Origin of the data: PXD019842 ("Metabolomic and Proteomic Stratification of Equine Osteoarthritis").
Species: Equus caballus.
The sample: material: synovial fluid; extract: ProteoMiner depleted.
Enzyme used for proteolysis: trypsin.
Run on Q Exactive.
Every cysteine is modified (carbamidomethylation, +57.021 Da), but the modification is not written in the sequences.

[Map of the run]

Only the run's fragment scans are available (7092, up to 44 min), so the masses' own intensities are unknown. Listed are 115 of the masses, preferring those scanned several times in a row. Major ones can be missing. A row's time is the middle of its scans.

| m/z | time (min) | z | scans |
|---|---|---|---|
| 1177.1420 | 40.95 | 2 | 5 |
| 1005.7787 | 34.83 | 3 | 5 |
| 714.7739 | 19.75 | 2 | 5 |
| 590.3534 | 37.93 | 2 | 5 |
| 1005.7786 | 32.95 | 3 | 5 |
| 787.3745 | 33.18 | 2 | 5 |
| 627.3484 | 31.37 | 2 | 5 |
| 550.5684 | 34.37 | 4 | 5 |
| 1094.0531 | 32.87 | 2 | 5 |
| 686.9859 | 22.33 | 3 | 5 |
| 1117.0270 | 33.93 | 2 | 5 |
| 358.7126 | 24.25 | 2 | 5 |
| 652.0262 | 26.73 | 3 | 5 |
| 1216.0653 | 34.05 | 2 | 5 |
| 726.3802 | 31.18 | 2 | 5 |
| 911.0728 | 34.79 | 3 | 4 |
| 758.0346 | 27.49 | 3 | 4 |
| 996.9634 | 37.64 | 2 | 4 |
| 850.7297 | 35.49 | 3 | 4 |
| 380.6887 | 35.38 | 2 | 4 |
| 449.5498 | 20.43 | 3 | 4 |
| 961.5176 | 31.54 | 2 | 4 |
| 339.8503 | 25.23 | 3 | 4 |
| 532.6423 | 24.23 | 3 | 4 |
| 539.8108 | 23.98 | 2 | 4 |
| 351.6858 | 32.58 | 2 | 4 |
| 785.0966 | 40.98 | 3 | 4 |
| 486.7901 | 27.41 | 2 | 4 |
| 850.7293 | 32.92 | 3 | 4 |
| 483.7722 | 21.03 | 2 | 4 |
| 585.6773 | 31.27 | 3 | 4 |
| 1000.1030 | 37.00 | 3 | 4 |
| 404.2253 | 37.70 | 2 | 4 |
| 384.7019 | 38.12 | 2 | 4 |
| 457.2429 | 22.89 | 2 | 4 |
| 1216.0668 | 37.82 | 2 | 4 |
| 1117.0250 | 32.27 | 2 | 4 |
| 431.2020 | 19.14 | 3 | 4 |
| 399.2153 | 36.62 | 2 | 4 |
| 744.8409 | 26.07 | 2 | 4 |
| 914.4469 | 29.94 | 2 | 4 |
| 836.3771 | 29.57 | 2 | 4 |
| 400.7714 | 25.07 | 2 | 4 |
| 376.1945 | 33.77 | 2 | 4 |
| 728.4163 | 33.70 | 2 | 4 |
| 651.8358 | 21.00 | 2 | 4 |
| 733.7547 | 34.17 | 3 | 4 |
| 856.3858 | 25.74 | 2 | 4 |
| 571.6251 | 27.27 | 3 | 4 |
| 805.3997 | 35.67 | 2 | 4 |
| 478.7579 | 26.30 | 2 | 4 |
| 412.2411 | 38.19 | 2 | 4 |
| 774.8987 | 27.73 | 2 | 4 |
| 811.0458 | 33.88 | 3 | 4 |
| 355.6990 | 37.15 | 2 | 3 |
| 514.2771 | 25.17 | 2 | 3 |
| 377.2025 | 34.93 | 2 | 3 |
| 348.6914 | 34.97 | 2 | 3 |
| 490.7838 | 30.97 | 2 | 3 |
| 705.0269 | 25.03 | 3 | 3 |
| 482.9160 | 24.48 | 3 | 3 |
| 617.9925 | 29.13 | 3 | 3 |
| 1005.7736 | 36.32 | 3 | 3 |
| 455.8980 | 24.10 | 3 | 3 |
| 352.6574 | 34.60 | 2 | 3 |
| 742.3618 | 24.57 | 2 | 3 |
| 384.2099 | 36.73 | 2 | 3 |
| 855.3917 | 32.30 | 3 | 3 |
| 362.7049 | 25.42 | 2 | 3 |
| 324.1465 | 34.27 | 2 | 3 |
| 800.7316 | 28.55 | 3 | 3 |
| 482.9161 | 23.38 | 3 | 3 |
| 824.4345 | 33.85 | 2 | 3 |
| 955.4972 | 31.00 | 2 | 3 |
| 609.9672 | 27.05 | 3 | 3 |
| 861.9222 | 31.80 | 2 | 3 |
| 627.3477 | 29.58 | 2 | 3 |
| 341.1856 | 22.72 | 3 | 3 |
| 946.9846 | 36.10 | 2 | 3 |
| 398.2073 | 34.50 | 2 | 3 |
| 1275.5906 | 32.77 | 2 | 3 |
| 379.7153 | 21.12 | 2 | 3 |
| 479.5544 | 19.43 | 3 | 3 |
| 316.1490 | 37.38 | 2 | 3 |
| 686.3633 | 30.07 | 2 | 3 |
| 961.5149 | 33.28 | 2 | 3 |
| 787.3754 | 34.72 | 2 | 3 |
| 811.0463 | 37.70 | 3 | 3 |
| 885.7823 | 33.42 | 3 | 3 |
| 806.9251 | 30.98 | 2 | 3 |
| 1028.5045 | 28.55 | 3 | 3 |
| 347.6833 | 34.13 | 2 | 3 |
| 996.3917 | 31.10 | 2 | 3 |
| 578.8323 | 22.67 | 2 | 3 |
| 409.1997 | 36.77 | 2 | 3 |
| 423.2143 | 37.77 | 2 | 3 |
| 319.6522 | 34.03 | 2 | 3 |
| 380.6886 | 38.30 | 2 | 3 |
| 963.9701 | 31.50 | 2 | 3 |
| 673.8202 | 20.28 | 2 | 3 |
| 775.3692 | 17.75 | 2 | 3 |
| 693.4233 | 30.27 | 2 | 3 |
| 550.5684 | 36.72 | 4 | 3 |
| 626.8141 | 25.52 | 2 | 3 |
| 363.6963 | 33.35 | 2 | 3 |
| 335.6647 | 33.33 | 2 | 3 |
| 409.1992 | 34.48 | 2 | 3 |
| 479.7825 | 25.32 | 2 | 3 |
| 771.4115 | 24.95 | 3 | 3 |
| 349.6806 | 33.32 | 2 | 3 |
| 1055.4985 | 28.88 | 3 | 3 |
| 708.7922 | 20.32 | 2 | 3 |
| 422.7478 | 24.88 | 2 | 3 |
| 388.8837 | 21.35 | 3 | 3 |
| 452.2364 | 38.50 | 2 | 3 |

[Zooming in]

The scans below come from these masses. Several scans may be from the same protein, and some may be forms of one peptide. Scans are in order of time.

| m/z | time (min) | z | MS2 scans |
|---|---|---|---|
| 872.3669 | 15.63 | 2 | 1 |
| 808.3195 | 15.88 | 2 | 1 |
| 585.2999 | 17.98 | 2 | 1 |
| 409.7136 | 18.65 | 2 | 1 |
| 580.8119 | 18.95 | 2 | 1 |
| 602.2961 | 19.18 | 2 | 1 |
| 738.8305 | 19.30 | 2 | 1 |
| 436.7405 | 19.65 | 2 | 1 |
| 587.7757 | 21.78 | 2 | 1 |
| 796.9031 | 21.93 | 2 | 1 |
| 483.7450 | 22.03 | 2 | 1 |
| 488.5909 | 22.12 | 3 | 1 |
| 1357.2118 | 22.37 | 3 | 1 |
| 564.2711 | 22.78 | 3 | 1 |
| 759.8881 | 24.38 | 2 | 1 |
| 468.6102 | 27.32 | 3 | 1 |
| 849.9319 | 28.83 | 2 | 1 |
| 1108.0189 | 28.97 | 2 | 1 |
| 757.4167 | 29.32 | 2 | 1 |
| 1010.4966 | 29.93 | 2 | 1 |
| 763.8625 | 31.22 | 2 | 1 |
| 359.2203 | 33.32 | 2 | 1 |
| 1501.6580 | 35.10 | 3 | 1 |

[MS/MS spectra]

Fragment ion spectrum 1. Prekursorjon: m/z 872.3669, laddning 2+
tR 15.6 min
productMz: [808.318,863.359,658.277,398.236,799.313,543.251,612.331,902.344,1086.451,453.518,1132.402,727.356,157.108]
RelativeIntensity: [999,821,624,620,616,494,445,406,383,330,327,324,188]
Assigned peaks: {"612.331": "y5", "727.356": "y6", "1086.451": "y9", "543.251": "b5", "658.277": "b6", "902.344": "b8", "1132.402": "b10", "799.313": "b14^2+", "863.359": "parent-18^2+"}
Matches:
#1 RAAEDDEDDDVDTKK, carrying a sodium ion in place of a proton (+21.982 Da) at an undetermined site: 40%

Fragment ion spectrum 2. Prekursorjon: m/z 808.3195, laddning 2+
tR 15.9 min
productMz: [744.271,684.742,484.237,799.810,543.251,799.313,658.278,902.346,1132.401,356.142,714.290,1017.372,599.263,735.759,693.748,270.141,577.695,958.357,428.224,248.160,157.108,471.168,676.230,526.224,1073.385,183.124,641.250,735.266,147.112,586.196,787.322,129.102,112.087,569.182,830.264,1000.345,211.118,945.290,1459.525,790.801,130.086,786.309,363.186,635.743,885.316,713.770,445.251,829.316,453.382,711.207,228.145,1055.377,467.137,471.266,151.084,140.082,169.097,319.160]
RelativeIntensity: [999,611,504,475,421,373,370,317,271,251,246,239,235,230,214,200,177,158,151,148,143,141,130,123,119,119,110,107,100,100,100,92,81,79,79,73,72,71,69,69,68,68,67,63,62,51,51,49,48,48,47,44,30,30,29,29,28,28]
Assigned peaks: {"147.112": "y1", "248.160": "y2", "484.237": "y4", "599.263": "y5", "714.290": "y6", "829.316": "y7", "958.357": "y8", "1073.385": "y9", "1459.525": "y13", "228.145": "b2", "428.224": "b4", "543.251": "b5", "658.278": "b6", "787.322": "b7", "902.346": "b8", "1017.372": "b9", "1132.401": "b10", "684.742": "b12^2+", "735.266": "b13^2+", "129.102": "y1-18", "130.086": "y1-17", "471.168": "y8-17^2+", "1055.377": "y9-18", "586.196": "y10-17^2+", "211.118": "b2-17", "526.224": "b5-17", "641.250": "b6-17", "885.316": "b8-17", "1000.345": "b9-17", "676.230": "b12-17^2+", "799.313": "parent-18^2+", "799.810": "parent-17^2+", "467.137": "internal DDVD[Cation:Na]", "112.087": "imm. R-17"}
Matches:
#1 RAAEDDEDDDVDTK, carrying a sodium ion in place of a proton (+21.982 Da) at an undetermined site: 90%

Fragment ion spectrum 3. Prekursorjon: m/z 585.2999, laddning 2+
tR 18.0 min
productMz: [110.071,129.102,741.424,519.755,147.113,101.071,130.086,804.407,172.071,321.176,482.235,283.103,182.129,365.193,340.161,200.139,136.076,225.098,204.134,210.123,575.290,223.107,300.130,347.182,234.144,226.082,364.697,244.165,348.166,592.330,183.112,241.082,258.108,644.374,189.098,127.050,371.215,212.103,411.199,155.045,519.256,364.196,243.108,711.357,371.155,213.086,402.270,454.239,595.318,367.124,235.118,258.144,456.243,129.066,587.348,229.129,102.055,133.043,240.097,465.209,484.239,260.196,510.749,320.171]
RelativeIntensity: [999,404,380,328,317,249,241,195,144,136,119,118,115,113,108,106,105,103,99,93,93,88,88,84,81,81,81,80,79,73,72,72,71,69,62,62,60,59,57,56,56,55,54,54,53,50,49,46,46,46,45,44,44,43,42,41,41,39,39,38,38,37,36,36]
Assigned peaks: {"147.113": "y1", "260.196": "y2", "402.270": "y4", "587.348": "y6", "644.374": "y7", "741.424": "y8", "371.215": "y8^2+", "172.071": "b2", "300.130": "b3", "129.102": "y1-18", "130.086": "y1-17", "155.045": "b2-17", "283.103": "b3-17", "212.103": "internal PGG", "243.108": "internal GGQ", "340.161": "internal PGGQ", "411.199": "internal PGGQA", "482.235": "internal PGGQAA", "101.071": "imm. Q", "102.055": "imm. E"}
Matches:
#1 GNQEPGGQAALK: 99%

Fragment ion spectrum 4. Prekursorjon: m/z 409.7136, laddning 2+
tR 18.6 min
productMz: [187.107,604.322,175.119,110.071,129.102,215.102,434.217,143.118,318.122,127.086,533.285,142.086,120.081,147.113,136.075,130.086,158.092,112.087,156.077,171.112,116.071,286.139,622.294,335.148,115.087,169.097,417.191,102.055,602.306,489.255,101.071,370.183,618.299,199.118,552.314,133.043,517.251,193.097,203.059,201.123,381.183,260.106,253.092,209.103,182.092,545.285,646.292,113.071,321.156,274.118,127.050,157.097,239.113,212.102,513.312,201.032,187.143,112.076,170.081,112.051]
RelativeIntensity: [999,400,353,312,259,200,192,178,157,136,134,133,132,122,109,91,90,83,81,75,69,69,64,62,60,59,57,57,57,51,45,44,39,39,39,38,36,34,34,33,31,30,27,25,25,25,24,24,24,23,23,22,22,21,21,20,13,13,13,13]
Assigned peaks: {"175.119": "y1", "335.148": "y2", "434.217": "y3", "533.285": "y4", "604.322": "y5", "215.102": "b2", "286.139": "b3", "158.092": "y1-17", "318.122": "y2-17", "417.191": "y3-17", "187.107": "a2", "143.118": "internal VA-28", "171.112": "internal VA", "260.106": "internal VC", "112.087": "imm. R-17", "133.043": "imm. C(cam)"}
Matches:
#1 DVAVVCR: 99%

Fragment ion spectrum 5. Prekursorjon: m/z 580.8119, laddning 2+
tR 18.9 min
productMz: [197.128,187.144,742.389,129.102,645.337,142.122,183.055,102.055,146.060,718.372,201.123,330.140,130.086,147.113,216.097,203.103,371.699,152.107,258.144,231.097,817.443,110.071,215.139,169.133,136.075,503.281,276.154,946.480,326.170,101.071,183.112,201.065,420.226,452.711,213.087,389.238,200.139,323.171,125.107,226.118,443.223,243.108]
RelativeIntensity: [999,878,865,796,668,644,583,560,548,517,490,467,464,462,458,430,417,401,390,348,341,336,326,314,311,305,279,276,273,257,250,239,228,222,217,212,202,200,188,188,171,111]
Assigned peaks: {"147.113": "y1", "276.154": "y2", "389.238": "y3", "503.281": "y4", "718.372": "y6", "817.443": "y7", "946.480": "y8", "215.139": "b2", "129.102": "y1-18", "130.086": "y1-17", "258.144": "y2-18", "197.128": "b2-18", "326.170": "b3-18", "187.144": "a2", "330.140": "internal SQN", "443.223": "internal SQNI", "101.071": "imm. Q", "102.055": "imm. E"}
Matches:
#1 LTEVSQNIEK: 99%

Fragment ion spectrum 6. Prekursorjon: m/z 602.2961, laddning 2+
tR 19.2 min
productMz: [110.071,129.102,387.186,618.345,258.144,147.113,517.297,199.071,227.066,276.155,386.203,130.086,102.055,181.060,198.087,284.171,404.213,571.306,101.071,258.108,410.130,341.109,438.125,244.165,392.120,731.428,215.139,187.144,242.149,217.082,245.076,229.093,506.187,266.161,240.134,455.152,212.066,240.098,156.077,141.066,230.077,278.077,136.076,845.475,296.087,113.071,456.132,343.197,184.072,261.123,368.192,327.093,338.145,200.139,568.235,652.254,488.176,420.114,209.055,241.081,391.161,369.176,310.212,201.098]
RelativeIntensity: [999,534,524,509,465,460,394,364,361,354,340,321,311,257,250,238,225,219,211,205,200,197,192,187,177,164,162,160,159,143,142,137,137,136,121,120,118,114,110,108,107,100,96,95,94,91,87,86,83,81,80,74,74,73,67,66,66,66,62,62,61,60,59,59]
Assigned peaks: {"147.113": "y1", "276.155": "y2", "404.213": "y3", "517.297": "y4", "618.345": "y5", "731.428": "y6", "845.475": "y7", "245.076": "b2", "129.102": "y1-18", "130.086": "y1-17", "258.144": "y2-18", "386.203": "y3-18", "387.186": "y3-17", "227.066": "b2-18", "341.109": "b3-18", "455.152": "b4-18", "456.132": "b4-17", "568.235": "b5-18", "102.055": "a1", "217.082": "a2", "187.144": "internal LT-28", "201.098": "internal NN-28", "215.139": "internal LT", "229.093": "internal NN", "230.077": "internal DN", "240.098": "internal QE-18", "242.149": "internal LQ", "258.108": "internal QE", "343.197": "internal TLQ", "101.071": "imm. Q"}
Matches:
#1 EDNNLTLQEK: 99%

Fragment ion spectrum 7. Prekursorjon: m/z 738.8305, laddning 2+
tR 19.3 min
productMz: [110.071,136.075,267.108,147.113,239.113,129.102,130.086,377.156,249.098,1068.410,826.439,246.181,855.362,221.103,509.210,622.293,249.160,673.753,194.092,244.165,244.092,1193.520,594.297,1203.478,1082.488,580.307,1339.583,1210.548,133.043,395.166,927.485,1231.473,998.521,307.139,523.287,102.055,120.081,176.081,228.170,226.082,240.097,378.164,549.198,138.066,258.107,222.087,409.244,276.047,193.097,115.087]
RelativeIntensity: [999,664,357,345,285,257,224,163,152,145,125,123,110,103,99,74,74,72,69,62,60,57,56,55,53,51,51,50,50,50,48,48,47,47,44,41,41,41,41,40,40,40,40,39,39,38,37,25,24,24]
Assigned peaks: {"147.113": "y1", "246.181": "y2", "409.244": "y3", "523.287": "y5", "580.307": "y6", "855.362": "y8", "1082.488": "y10", "1210.548": "y11", "1339.583": "y12", "267.108": "b2", "395.166": "b3", "509.210": "b4", "622.293": "b5", "1068.410": "b10", "1231.473": "b11", "129.102": "y1-18", "130.086": "y1-17", "228.170": "y2-18", "1193.520": "y11-17", "249.098": "b2-18", "377.156": "b3-18", "239.113": "a2", "594.297": "a5", "1203.478": "a11", "240.097": "internal EQ-18", "258.107": "internal EQ", "102.055": "imm. E", "110.071": "imm. H", "133.043": "imm. C(cam)", "136.075": "imm. Y"}
Matches:
#1 HEQNIDCGGGYVK: 99%

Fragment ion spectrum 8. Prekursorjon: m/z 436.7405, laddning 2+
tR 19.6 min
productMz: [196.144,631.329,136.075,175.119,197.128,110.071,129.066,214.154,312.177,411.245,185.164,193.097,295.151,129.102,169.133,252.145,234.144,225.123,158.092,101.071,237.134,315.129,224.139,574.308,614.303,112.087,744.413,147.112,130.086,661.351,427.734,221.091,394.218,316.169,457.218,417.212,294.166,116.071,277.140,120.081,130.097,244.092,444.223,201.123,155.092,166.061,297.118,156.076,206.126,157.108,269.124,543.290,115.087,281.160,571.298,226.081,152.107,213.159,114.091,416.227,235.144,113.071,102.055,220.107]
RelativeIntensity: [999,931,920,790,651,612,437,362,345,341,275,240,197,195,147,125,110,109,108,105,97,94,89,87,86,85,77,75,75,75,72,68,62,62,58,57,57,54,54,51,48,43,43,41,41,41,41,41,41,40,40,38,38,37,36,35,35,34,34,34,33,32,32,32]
Assigned peaks: {"175.119": "y1", "312.177": "y2", "411.245": "y3", "574.308": "y4", "631.329": "y5", "316.169": "y5^2+", "744.413": "y6", "157.108": "y1-18", "158.092": "y1-17", "294.166": "y2-18", "295.151": "y2-17", "394.218": "y3-17", "614.303": "y5-17", "224.139": "b2-18", "225.123": "b2-17", "281.160": "b3-18", "444.223": "b4-18", "543.290": "b5-18", "101.071": "a1", "214.154": "a2", "427.734": "parent-18^2+", "193.097": "internal GY-28", "221.091": "internal GY", "237.134": "internal VH", "457.218": "internal GYVH", "110.071": "imm. H", "112.087": "imm. R-17", "136.075": "imm. Y"}
Matches:
#1 QIGYVHR: 99%

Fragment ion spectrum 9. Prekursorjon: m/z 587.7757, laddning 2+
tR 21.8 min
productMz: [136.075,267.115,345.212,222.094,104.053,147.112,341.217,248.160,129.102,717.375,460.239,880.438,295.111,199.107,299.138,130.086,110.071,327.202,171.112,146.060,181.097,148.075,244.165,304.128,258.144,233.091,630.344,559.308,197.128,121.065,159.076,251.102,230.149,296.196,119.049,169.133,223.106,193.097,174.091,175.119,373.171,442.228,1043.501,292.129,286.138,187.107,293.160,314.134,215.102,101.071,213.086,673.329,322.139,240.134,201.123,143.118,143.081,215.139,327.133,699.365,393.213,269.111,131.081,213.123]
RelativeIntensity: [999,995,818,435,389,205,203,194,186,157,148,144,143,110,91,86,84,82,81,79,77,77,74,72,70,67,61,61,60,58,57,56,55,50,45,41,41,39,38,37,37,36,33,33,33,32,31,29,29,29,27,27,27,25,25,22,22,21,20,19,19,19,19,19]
Assigned peaks: {"147.112": "y1", "248.160": "y2", "345.212": "y3", "460.239": "y4", "559.308": "y5", "630.344": "y6", "717.375": "y7", "880.438": "y8", "1043.501": "y9", "295.111": "b2", "129.102": "y1-18", "130.086": "y1-17", "230.149": "y2-18", "327.202": "y3-18", "442.228": "y4-18", "699.365": "y7-18", "267.115": "a2", "131.081": "internal SA-28", "143.118": "internal AV-28", "159.076": "internal SA", "171.112": "internal AV", "181.097": "internal PT-18", "187.107": "internal VD-28", "199.107": "internal PT", "213.086": "internal DP", "215.102": "internal VD", "223.106": "internal YS-28", "233.091": "internal YS-18", "240.134": "internal SAV-18", "251.102": "internal YS", "258.144": "internal SAV", "286.138": "internal AVD", "299.138": "internal YY-28", "304.128": "internal YSA-18", "314.134": "internal DPT", "322.139": "internal YSA", "327.133": "internal YY", "373.171": "internal SAVD", "104.053": "imm. M", "136.075": "imm. Y"}
Matches:
#1 MYYSAVDPTK: 99%

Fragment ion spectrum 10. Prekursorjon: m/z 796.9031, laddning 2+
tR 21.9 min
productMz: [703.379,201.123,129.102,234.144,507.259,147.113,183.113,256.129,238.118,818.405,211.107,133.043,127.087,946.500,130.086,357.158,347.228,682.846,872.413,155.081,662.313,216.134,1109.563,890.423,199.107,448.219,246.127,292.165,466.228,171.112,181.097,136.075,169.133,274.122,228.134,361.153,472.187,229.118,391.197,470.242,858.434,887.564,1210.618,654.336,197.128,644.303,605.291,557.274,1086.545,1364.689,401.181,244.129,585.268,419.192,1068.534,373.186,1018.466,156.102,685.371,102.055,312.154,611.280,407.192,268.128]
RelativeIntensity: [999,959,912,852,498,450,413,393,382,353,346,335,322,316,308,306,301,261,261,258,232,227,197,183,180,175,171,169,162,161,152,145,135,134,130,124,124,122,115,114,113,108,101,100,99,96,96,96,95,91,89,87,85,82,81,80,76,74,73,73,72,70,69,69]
Assigned peaks: {"147.113": "y1", "234.144": "y2", "347.228": "y3", "507.259": "y4", "703.379": "y6", "818.405": "y7", "946.500": "y8", "1109.563": "y9", "1210.618": "y10", "654.336": "y11^2+", "1364.689": "y12", "682.846": "y12^2+", "229.118": "b2", "890.423": "b8", "1086.545": "b10", "129.102": "y1-18", "130.086": "y1-17", "216.134": "y2-18", "685.371": "y6-18", "211.107": "b2-18", "268.128": "b3-18", "466.228": "b5-18", "872.413": "b8-18", "1068.534": "b10-18", "102.055": "a1", "201.123": "a2", "127.087": "internal GP-28", "155.081": "internal GP", "169.133": "internal PV-28", "171.112": "internal PT-28", "181.097": "internal PT-18", "197.128": "internal PV", "199.107": "internal PT", "238.118": "internal GPT-18", "244.129": "internal KD", "246.127": "internal CL-28", "256.129": "internal GPT", "274.122": "internal CL", "292.165": "internal YK", "312.154": "internal DPV", "357.158": "internal PVC", "361.153": "internal CLS", "407.192": "internal YKD", "419.192": "internal GPTY", "470.242": "internal PVCL", "472.187": "internal DPVC", "557.274": "internal PVCLS", "605.291": "internal PTYKD", "133.043": "imm. C(cam)", "136.075": "imm. Y"}
Matches:
#1 EVGPTYKDPVCLSK: 99%

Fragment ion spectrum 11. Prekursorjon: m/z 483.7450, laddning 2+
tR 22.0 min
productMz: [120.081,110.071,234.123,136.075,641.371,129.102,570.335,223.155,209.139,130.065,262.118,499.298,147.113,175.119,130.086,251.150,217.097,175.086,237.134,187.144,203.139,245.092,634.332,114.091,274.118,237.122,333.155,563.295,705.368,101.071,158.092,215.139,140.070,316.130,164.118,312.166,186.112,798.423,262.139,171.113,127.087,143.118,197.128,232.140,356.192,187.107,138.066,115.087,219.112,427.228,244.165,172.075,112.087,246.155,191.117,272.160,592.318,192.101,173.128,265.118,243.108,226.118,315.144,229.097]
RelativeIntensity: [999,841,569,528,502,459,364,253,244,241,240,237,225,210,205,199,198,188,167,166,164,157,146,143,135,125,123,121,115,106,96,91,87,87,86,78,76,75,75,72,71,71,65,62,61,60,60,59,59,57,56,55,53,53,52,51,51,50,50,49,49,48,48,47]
Assigned peaks: {"175.119": "y1", "246.155": "y2", "563.295": "y5", "634.332": "y6", "705.368": "y7", "262.118": "b2", "333.155": "b3", "158.092": "y1-17", "499.298": "y5-64", "570.335": "y6-64", "641.371": "y7-64", "245.092": "b2-17", "315.144": "b3-18", "316.130": "b3-17", "234.123": "a2", "112.087": "imm. R-17", "120.081": "imm. F"}
Matches:
#1 NFAAGIM[Oxidation]AR: 99%

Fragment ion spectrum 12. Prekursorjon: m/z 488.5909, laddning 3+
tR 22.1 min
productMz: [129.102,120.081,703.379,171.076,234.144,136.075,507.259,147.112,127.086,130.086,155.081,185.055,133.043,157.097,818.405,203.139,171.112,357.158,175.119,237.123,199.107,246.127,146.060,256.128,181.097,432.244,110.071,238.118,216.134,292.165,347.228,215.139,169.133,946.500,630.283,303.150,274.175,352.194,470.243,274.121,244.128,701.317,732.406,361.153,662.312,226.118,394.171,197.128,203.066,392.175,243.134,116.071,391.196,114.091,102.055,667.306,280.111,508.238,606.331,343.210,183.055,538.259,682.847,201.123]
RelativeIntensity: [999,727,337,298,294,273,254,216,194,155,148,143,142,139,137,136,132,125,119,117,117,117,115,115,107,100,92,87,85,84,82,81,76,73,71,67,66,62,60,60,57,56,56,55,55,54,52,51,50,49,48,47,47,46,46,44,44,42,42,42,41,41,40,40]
Compared with scan 10, the neutral mass is about 129.04 Da lighter. The peaks in common include that scan's y1, y2, y3, y4, y6, y7, y8 and y12^2+.
Assigned peaks: {"147.112": "y1", "234.144": "y2", "347.228": "y3", "507.259": "y4", "606.331": "y5", "703.379": "y6", "352.194": "y6^2+", "818.405": "y7", "946.500": "y8", "682.847": "y12^2+", "157.097": "b2", "130.086": "y1-17", "216.134": "y2-18", "129.102": "a2", "127.086": "internal GP-28", "155.081": "internal GP", "169.133": "internal PV-28", "171.112": "internal PT-28", "181.097": "internal PT-18", "197.128": "internal PV", "199.107": "internal PT", "201.123": "internal LS", "238.118": "internal GPT-18", "244.128": "internal KD", "246.127": "internal CL-28", "256.128": "internal GPT", "274.121": "internal CL", "292.165": "internal YK", "357.158": "internal PVC", "361.153": "internal CLS", "470.243": "internal PVCL", "508.238": "internal TYKD", "133.043": "imm. C(cam)", "136.075": "imm. Y"}
Matches:
#1 VGPTYKDPVCLSK: 99%

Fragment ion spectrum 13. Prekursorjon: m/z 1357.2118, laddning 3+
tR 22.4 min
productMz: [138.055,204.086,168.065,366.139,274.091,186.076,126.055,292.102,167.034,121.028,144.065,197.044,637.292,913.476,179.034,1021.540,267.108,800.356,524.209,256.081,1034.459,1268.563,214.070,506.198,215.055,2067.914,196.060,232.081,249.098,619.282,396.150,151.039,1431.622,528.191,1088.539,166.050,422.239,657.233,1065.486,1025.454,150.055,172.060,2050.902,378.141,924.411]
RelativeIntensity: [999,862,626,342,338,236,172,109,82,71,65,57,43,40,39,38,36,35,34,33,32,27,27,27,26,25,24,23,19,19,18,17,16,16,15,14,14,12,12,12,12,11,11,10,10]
Assigned peaks: -
Matches: no confident match

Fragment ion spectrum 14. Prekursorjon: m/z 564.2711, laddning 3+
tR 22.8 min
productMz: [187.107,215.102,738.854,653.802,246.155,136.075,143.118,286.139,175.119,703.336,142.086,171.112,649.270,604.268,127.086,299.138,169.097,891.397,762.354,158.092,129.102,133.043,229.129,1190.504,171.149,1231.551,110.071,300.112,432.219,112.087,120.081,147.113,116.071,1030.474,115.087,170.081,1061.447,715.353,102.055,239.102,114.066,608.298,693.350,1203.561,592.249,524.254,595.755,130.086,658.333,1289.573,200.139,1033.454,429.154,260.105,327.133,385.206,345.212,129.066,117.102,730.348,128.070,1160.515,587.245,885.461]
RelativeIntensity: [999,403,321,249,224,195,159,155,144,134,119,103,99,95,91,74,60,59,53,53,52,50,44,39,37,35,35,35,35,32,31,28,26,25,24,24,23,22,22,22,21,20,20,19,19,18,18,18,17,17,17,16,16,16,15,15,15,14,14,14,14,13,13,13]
Compared with scan 4, the neutral mass is about 872.38 Da heavier. Recurring here: that scan's b2, b3 and y1.
Assigned peaks: {"175.119": "y1", "246.155": "y2", "432.219": "y4", "592.249": "y5", "649.270": "y6", "762.354": "y7", "891.397": "y8", "524.254": "y9^2+", "604.268": "y10^2+", "653.802": "y11^2+", "703.336": "y12^2+", "738.854": "y13^2+", "215.102": "b2", "286.139": "b3", "385.206": "b4", "158.092": "y1-17", "229.129": "y2-17", "1030.474": "y9-17", "1190.504": "y10-17", "595.755": "y10-17^2+", "1289.573": "y11-17", "730.348": "y13-17^2+", "187.107": "a2", "143.118": "internal VA-28", "171.112": "internal VA", "260.105": "internal VC", "102.055": "imm. E", "112.087": "imm. R-17", "133.043": "imm. C(cam)"}
Matches:
#1 DVAVVCRELGCGEAR: 99%

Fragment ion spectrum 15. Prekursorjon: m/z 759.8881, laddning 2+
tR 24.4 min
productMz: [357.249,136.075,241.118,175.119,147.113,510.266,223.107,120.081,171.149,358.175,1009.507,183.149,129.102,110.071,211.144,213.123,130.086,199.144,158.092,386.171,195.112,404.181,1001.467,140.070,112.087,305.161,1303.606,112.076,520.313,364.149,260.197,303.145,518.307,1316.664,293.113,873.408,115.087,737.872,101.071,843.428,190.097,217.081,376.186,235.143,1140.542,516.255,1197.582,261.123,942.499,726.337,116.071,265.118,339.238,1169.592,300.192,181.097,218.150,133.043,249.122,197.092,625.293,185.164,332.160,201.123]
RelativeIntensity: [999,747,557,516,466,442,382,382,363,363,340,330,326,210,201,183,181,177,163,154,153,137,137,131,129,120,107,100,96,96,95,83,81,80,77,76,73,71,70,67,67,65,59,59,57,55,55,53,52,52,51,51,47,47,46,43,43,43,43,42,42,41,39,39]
Assigned peaks: {"175.119": "y1", "510.266": "y4", "625.293": "y5", "726.337": "y6", "873.408": "y7", "1001.467": "y8", "199.144": "b2", "518.307": "b4", "1009.507": "b8", "1197.582": "b10", "158.092": "y1-17", "305.161": "y2-17", "1140.542": "y9-17", "1303.606": "y10-17", "171.149": "a2", "1169.592": "a10", "364.149": "internal FTD", "101.071": "imm. Q", "112.087": "imm. R-17", "120.081": "imm. F", "136.075": "imm. Y"}
Matches:
#1 VVYRQFTDSTFR: 99%

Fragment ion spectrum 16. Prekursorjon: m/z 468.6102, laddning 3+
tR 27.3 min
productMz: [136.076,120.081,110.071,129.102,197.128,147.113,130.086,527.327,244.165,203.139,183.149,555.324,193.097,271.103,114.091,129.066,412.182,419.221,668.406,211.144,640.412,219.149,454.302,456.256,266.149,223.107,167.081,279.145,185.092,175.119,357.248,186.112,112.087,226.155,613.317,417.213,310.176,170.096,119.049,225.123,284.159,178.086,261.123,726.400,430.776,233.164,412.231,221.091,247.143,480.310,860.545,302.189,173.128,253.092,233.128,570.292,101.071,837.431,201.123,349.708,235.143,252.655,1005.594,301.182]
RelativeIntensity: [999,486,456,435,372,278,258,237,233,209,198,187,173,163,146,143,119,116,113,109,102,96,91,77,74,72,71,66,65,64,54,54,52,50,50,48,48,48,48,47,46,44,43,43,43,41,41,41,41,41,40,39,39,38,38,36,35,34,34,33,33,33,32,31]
Assigned peaks: {"147.113": "y1", "357.248": "y3", "454.302": "y4", "860.545": "y7", "430.776": "y7^2+", "480.310": "y8^2+", "225.123": "b2", "837.431": "b7", "419.221": "b7^2+", "129.102": "y1-18", "130.086": "y1-17", "197.128": "a2", "101.071": "imm. Q", "110.071": "imm. H", "112.087": "imm. R-17", "136.076": "imm. Y"}
Matches:
#1 [Gln->pyro-Glu]-QIGYVHRLPPLK: 95%

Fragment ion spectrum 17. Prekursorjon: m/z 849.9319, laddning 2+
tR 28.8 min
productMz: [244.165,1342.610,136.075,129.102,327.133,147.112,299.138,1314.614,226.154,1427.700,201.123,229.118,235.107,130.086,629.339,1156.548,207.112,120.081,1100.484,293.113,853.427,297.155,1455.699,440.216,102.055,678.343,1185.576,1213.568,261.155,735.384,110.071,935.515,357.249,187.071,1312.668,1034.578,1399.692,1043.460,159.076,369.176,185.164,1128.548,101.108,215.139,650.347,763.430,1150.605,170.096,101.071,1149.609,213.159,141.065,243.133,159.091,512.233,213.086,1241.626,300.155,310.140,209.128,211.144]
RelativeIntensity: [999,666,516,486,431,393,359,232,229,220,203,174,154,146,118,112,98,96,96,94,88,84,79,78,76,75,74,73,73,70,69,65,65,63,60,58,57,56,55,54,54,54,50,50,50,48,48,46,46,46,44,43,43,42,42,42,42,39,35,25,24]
Assigned peaks: -
Matches: unidentified

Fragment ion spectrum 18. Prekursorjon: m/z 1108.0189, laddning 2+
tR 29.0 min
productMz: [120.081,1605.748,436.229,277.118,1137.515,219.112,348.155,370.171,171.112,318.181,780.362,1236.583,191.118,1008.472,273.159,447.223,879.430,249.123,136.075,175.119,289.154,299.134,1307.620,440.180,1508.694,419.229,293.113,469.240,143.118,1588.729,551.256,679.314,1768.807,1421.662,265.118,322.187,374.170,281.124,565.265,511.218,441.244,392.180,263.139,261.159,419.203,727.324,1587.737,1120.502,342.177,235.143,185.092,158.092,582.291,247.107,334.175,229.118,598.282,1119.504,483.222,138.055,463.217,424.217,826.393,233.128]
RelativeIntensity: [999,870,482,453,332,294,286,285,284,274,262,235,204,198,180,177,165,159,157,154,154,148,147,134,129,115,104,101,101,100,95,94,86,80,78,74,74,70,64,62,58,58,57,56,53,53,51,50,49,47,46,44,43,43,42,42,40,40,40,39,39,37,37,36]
Assigned peaks: {"175.119": "y1", "322.187": "y2", "436.229": "y3", "551.256": "y4", "679.314": "y5", "780.362": "y6", "879.430": "y7", "1008.472": "y8", "1137.515": "y9", "1236.583": "y10", "1307.620": "y11", "1421.662": "y12", "1508.694": "y13", "1605.748": "y14", "1768.807": "y15", "171.112": "b2", "318.181": "b3", "447.223": "b4", "158.092": "y1-17", "419.203": "y3-17", "1119.504": "y9-18", "1587.737": "y14-18", "1588.729": "y14-17", "143.118": "a2", "419.229": "a4", "185.092": "internal PS", "191.118": "internal AF-28", "219.112": "internal AF", "229.118": "internal VE", "249.123": "internal FE-28", "265.118": "internal EY-28", "277.118": "internal FE", "281.124": "internal PSN-18", "293.113": "internal EY", "299.134": "internal PSN", "348.155": "internal AFE", "370.171": "internal PSNA", "440.180": "internal FEY", "469.240": "internal PSNAV", "511.218": "internal AFEY", "598.282": "internal PSNAVE", "120.081": "imm. F", "136.075": "imm. Y", "1120.502": "y9-18 isotope"}
Matches:
#1 VAFEYPSNAVEEVTQDNFR: 99%

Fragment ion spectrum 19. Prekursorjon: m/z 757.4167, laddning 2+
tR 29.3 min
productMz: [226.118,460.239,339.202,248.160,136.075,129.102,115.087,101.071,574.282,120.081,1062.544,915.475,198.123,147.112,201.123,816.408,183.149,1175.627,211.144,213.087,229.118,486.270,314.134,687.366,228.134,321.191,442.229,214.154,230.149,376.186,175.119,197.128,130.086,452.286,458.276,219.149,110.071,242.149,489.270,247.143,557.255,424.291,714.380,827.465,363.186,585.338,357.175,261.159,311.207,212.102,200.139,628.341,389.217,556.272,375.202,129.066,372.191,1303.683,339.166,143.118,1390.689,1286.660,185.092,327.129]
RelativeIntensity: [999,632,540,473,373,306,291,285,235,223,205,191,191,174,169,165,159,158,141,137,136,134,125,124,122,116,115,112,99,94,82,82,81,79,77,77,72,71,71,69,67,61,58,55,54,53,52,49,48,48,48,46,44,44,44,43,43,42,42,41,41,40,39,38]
Assigned peaks: {"147.112": "y1", "248.160": "y2", "363.186": "y3", "460.239": "y4", "574.282": "y5", "687.366": "y6", "816.408": "y7", "915.475": "y8", "1062.544": "y9", "1175.627": "y10", "1303.683": "y11", "211.144": "b2", "339.202": "b3", "452.286": "b4", "827.465": "b7", "129.102": "y1-18", "130.086": "y1-17", "230.149": "y2-18", "442.229": "y4-18", "556.272": "y5-18", "557.255": "y5-17", "1286.660": "y11-17", "321.191": "b3-18", "183.149": "a2", "311.207": "a3", "424.291": "a4", "185.092": "internal PD-28", "198.123": "internal PQ-28", "200.139": "internal IN-28", "201.123": "internal VE-28", "212.102": "internal NP", "213.087": "internal PD", "214.154": "internal QL-28", "219.149": "internal FV-28", "226.118": "internal PQ", "228.134": "internal IN", "229.118": "internal VE", "242.149": "internal QL", "247.143": "internal FV", "261.159": "internal LF", "314.134": "internal PDT", "327.129": "internal NPD", "339.166": "internal EIN-18", "357.175": "internal EIN", "376.186": "internal FVE", "389.217": "internal QLF", "486.270": "internal PQLF", "489.270": "internal LFVE", "585.338": "internal PQLFV", "714.380": "internal PQLFVE", "101.071": "imm. Q", "120.081": "imm. F"}
Matches:
#1 IPQLFVEINPDTK: 99%

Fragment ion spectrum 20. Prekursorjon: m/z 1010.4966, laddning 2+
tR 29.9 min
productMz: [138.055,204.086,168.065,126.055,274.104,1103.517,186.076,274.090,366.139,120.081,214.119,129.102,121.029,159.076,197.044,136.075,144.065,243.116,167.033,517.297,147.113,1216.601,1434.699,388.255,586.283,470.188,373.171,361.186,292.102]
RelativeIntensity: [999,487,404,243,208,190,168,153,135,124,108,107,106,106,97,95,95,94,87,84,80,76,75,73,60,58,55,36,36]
Assigned peaks: {"147.113": "y1", "388.255": "y4", "517.297": "y5", "1103.517": "y11", "1216.601": "y12", "1434.699": "y14", "159.076": "b2", "274.104": "b3", "373.171": "b4", "586.283": "b6", "129.102": "y1-18", "470.188": "b5-17", "361.186": "internal NVF", "120.081": "imm. F"}
Matches:
#1 SADVNVFAIGVEDADEGALK: 90%

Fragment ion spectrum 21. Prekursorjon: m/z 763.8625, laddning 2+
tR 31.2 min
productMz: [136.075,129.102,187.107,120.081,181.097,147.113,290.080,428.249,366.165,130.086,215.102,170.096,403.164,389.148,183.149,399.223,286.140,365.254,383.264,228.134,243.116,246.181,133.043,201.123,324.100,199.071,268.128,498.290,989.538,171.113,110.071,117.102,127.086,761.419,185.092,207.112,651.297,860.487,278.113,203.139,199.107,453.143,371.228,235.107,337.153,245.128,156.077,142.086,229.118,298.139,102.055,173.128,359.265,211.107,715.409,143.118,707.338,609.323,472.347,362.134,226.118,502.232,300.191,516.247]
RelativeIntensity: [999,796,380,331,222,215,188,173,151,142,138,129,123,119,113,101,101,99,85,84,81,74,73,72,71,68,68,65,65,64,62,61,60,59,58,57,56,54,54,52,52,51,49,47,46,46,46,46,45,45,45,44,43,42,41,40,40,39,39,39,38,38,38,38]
Assigned peaks: {"147.113": "y1", "246.181": "y2", "359.265": "y3", "472.347": "y4", "761.419": "y6", "860.487": "y7", "989.538": "y8", "215.102": "b2", "129.102": "y1-18", "130.086": "y1-17", "187.107": "a2", "389.148": "internal CEV", "403.164": "internal CEL", "453.143": "internal YCE", "502.232": "internal VCEL", "516.247": "internal CELL", "102.055": "imm. E", "133.043": "imm. C(cam)", "136.075": "imm. Y"}
Matches:
#1 DVYCEVCELLVK: 95%

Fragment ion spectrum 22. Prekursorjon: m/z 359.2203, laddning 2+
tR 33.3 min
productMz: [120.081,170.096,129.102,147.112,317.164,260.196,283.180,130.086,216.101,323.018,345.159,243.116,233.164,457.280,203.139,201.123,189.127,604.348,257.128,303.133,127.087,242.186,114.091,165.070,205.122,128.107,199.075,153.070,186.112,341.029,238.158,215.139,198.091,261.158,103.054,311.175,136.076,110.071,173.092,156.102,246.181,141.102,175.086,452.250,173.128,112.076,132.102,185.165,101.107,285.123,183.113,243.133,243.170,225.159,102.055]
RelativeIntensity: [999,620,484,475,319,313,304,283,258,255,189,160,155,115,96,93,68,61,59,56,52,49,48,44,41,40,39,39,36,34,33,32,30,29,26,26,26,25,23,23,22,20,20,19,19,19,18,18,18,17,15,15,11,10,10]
Assigned peaks: -
Matches: none found

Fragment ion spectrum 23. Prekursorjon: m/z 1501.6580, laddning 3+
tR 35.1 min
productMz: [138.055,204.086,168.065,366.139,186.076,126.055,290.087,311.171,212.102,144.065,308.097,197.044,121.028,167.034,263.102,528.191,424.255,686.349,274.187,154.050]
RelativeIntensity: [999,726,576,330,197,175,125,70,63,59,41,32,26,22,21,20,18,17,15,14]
Assigned peaks: -
Matches: no peptide assigned

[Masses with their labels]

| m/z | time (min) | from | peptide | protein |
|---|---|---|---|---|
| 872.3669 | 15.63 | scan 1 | RAAEDDEDDDVDTKK, carrying a sodium ion in place of a proton (+21.982 Da) at an undetermined site (only a guess) | Prothymosin alpha (A0A9L0RBN8), if the peptide is right |
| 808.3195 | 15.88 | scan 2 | RAAEDDEDDDVDTK with a sodium ion in place of a proton (+21.982 Da); the site is not settled | Prothymosin alpha (A0A9L0RBN8) |
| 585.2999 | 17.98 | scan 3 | GNQEPGGQAALK | SERPINF2 |
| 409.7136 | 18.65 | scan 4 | DVAVVCR | CD5L |
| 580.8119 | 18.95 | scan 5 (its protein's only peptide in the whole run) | LTEVSQNIEK | FNBP1 (rests on one peptide) |
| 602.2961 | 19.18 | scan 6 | EDNNLTLQEK | IQGAP1 |
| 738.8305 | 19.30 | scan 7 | HEQNIDCGGGYVK | Calreticulin (A0A9L0RBQ7) |
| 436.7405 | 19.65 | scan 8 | QIGYVHR | hrg |
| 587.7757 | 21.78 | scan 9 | MYYSAVDPTK | Ceruloplasmin (F6PQ46) |
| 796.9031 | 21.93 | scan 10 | EVGPTYKDPVCLSK | Ceruloplasmin (F6PQ46) |
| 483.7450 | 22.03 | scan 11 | NFAAGIM[Oxidation]AR | ITIH4 |
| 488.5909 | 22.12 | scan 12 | VGPTYKDPVCLSK | Ceruloplasmin (F6PQ46) |
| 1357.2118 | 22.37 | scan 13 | unknown | - |
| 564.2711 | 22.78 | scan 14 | DVAVVCRELGCGEAR | CD5L |
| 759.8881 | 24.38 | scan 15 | VVYRQFTDSTFR | Ceruloplasmin (F6PQ46) |
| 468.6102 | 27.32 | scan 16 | [Gln->pyro-Glu]-QIGYVHRLPPLK | hrg |
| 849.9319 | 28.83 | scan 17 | unknown | - |
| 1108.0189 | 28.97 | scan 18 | VAFEYPSNAVEEVTQDNFR | ITIH4 |
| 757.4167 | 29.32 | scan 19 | IPQLFVEINPDTK | SERPINA10 |
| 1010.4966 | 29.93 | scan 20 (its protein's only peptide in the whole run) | SADVNVFAIGVEDADEGALK | COL6A3 (rests on one peptide) |
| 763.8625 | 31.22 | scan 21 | DVYCEVCELLVK | PSAP |
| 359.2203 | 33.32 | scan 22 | unknown | - |
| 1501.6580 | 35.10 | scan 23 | unknown | - |

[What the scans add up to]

- Scans 4 and 14: 2 peptides of CD5 molecule like (CD5L, A0A9L0TP99). These scans cover residues 99-113 of its 389 residues.
- Scans 8 and 16: 2 peptides of Histidine-rich glycoprotein (hrg, A0A915VF08). These scans cover residues 438-449 of its 509 residues.
- Scans 9, 10, 12 and 15: 4 peptides of Ceruloplasmin (CP, F6PQ46). These scans cover residues 523-546 and 782-793 of its 1066 residues.
- Scans 11 and 18: 2 peptides of Inter-alpha-trypsin inhibitor heavy chain 4 (ITIH4, A0A3Q2H3F6). These scans cover residues 415-423 and 541-559 of its 984 residues.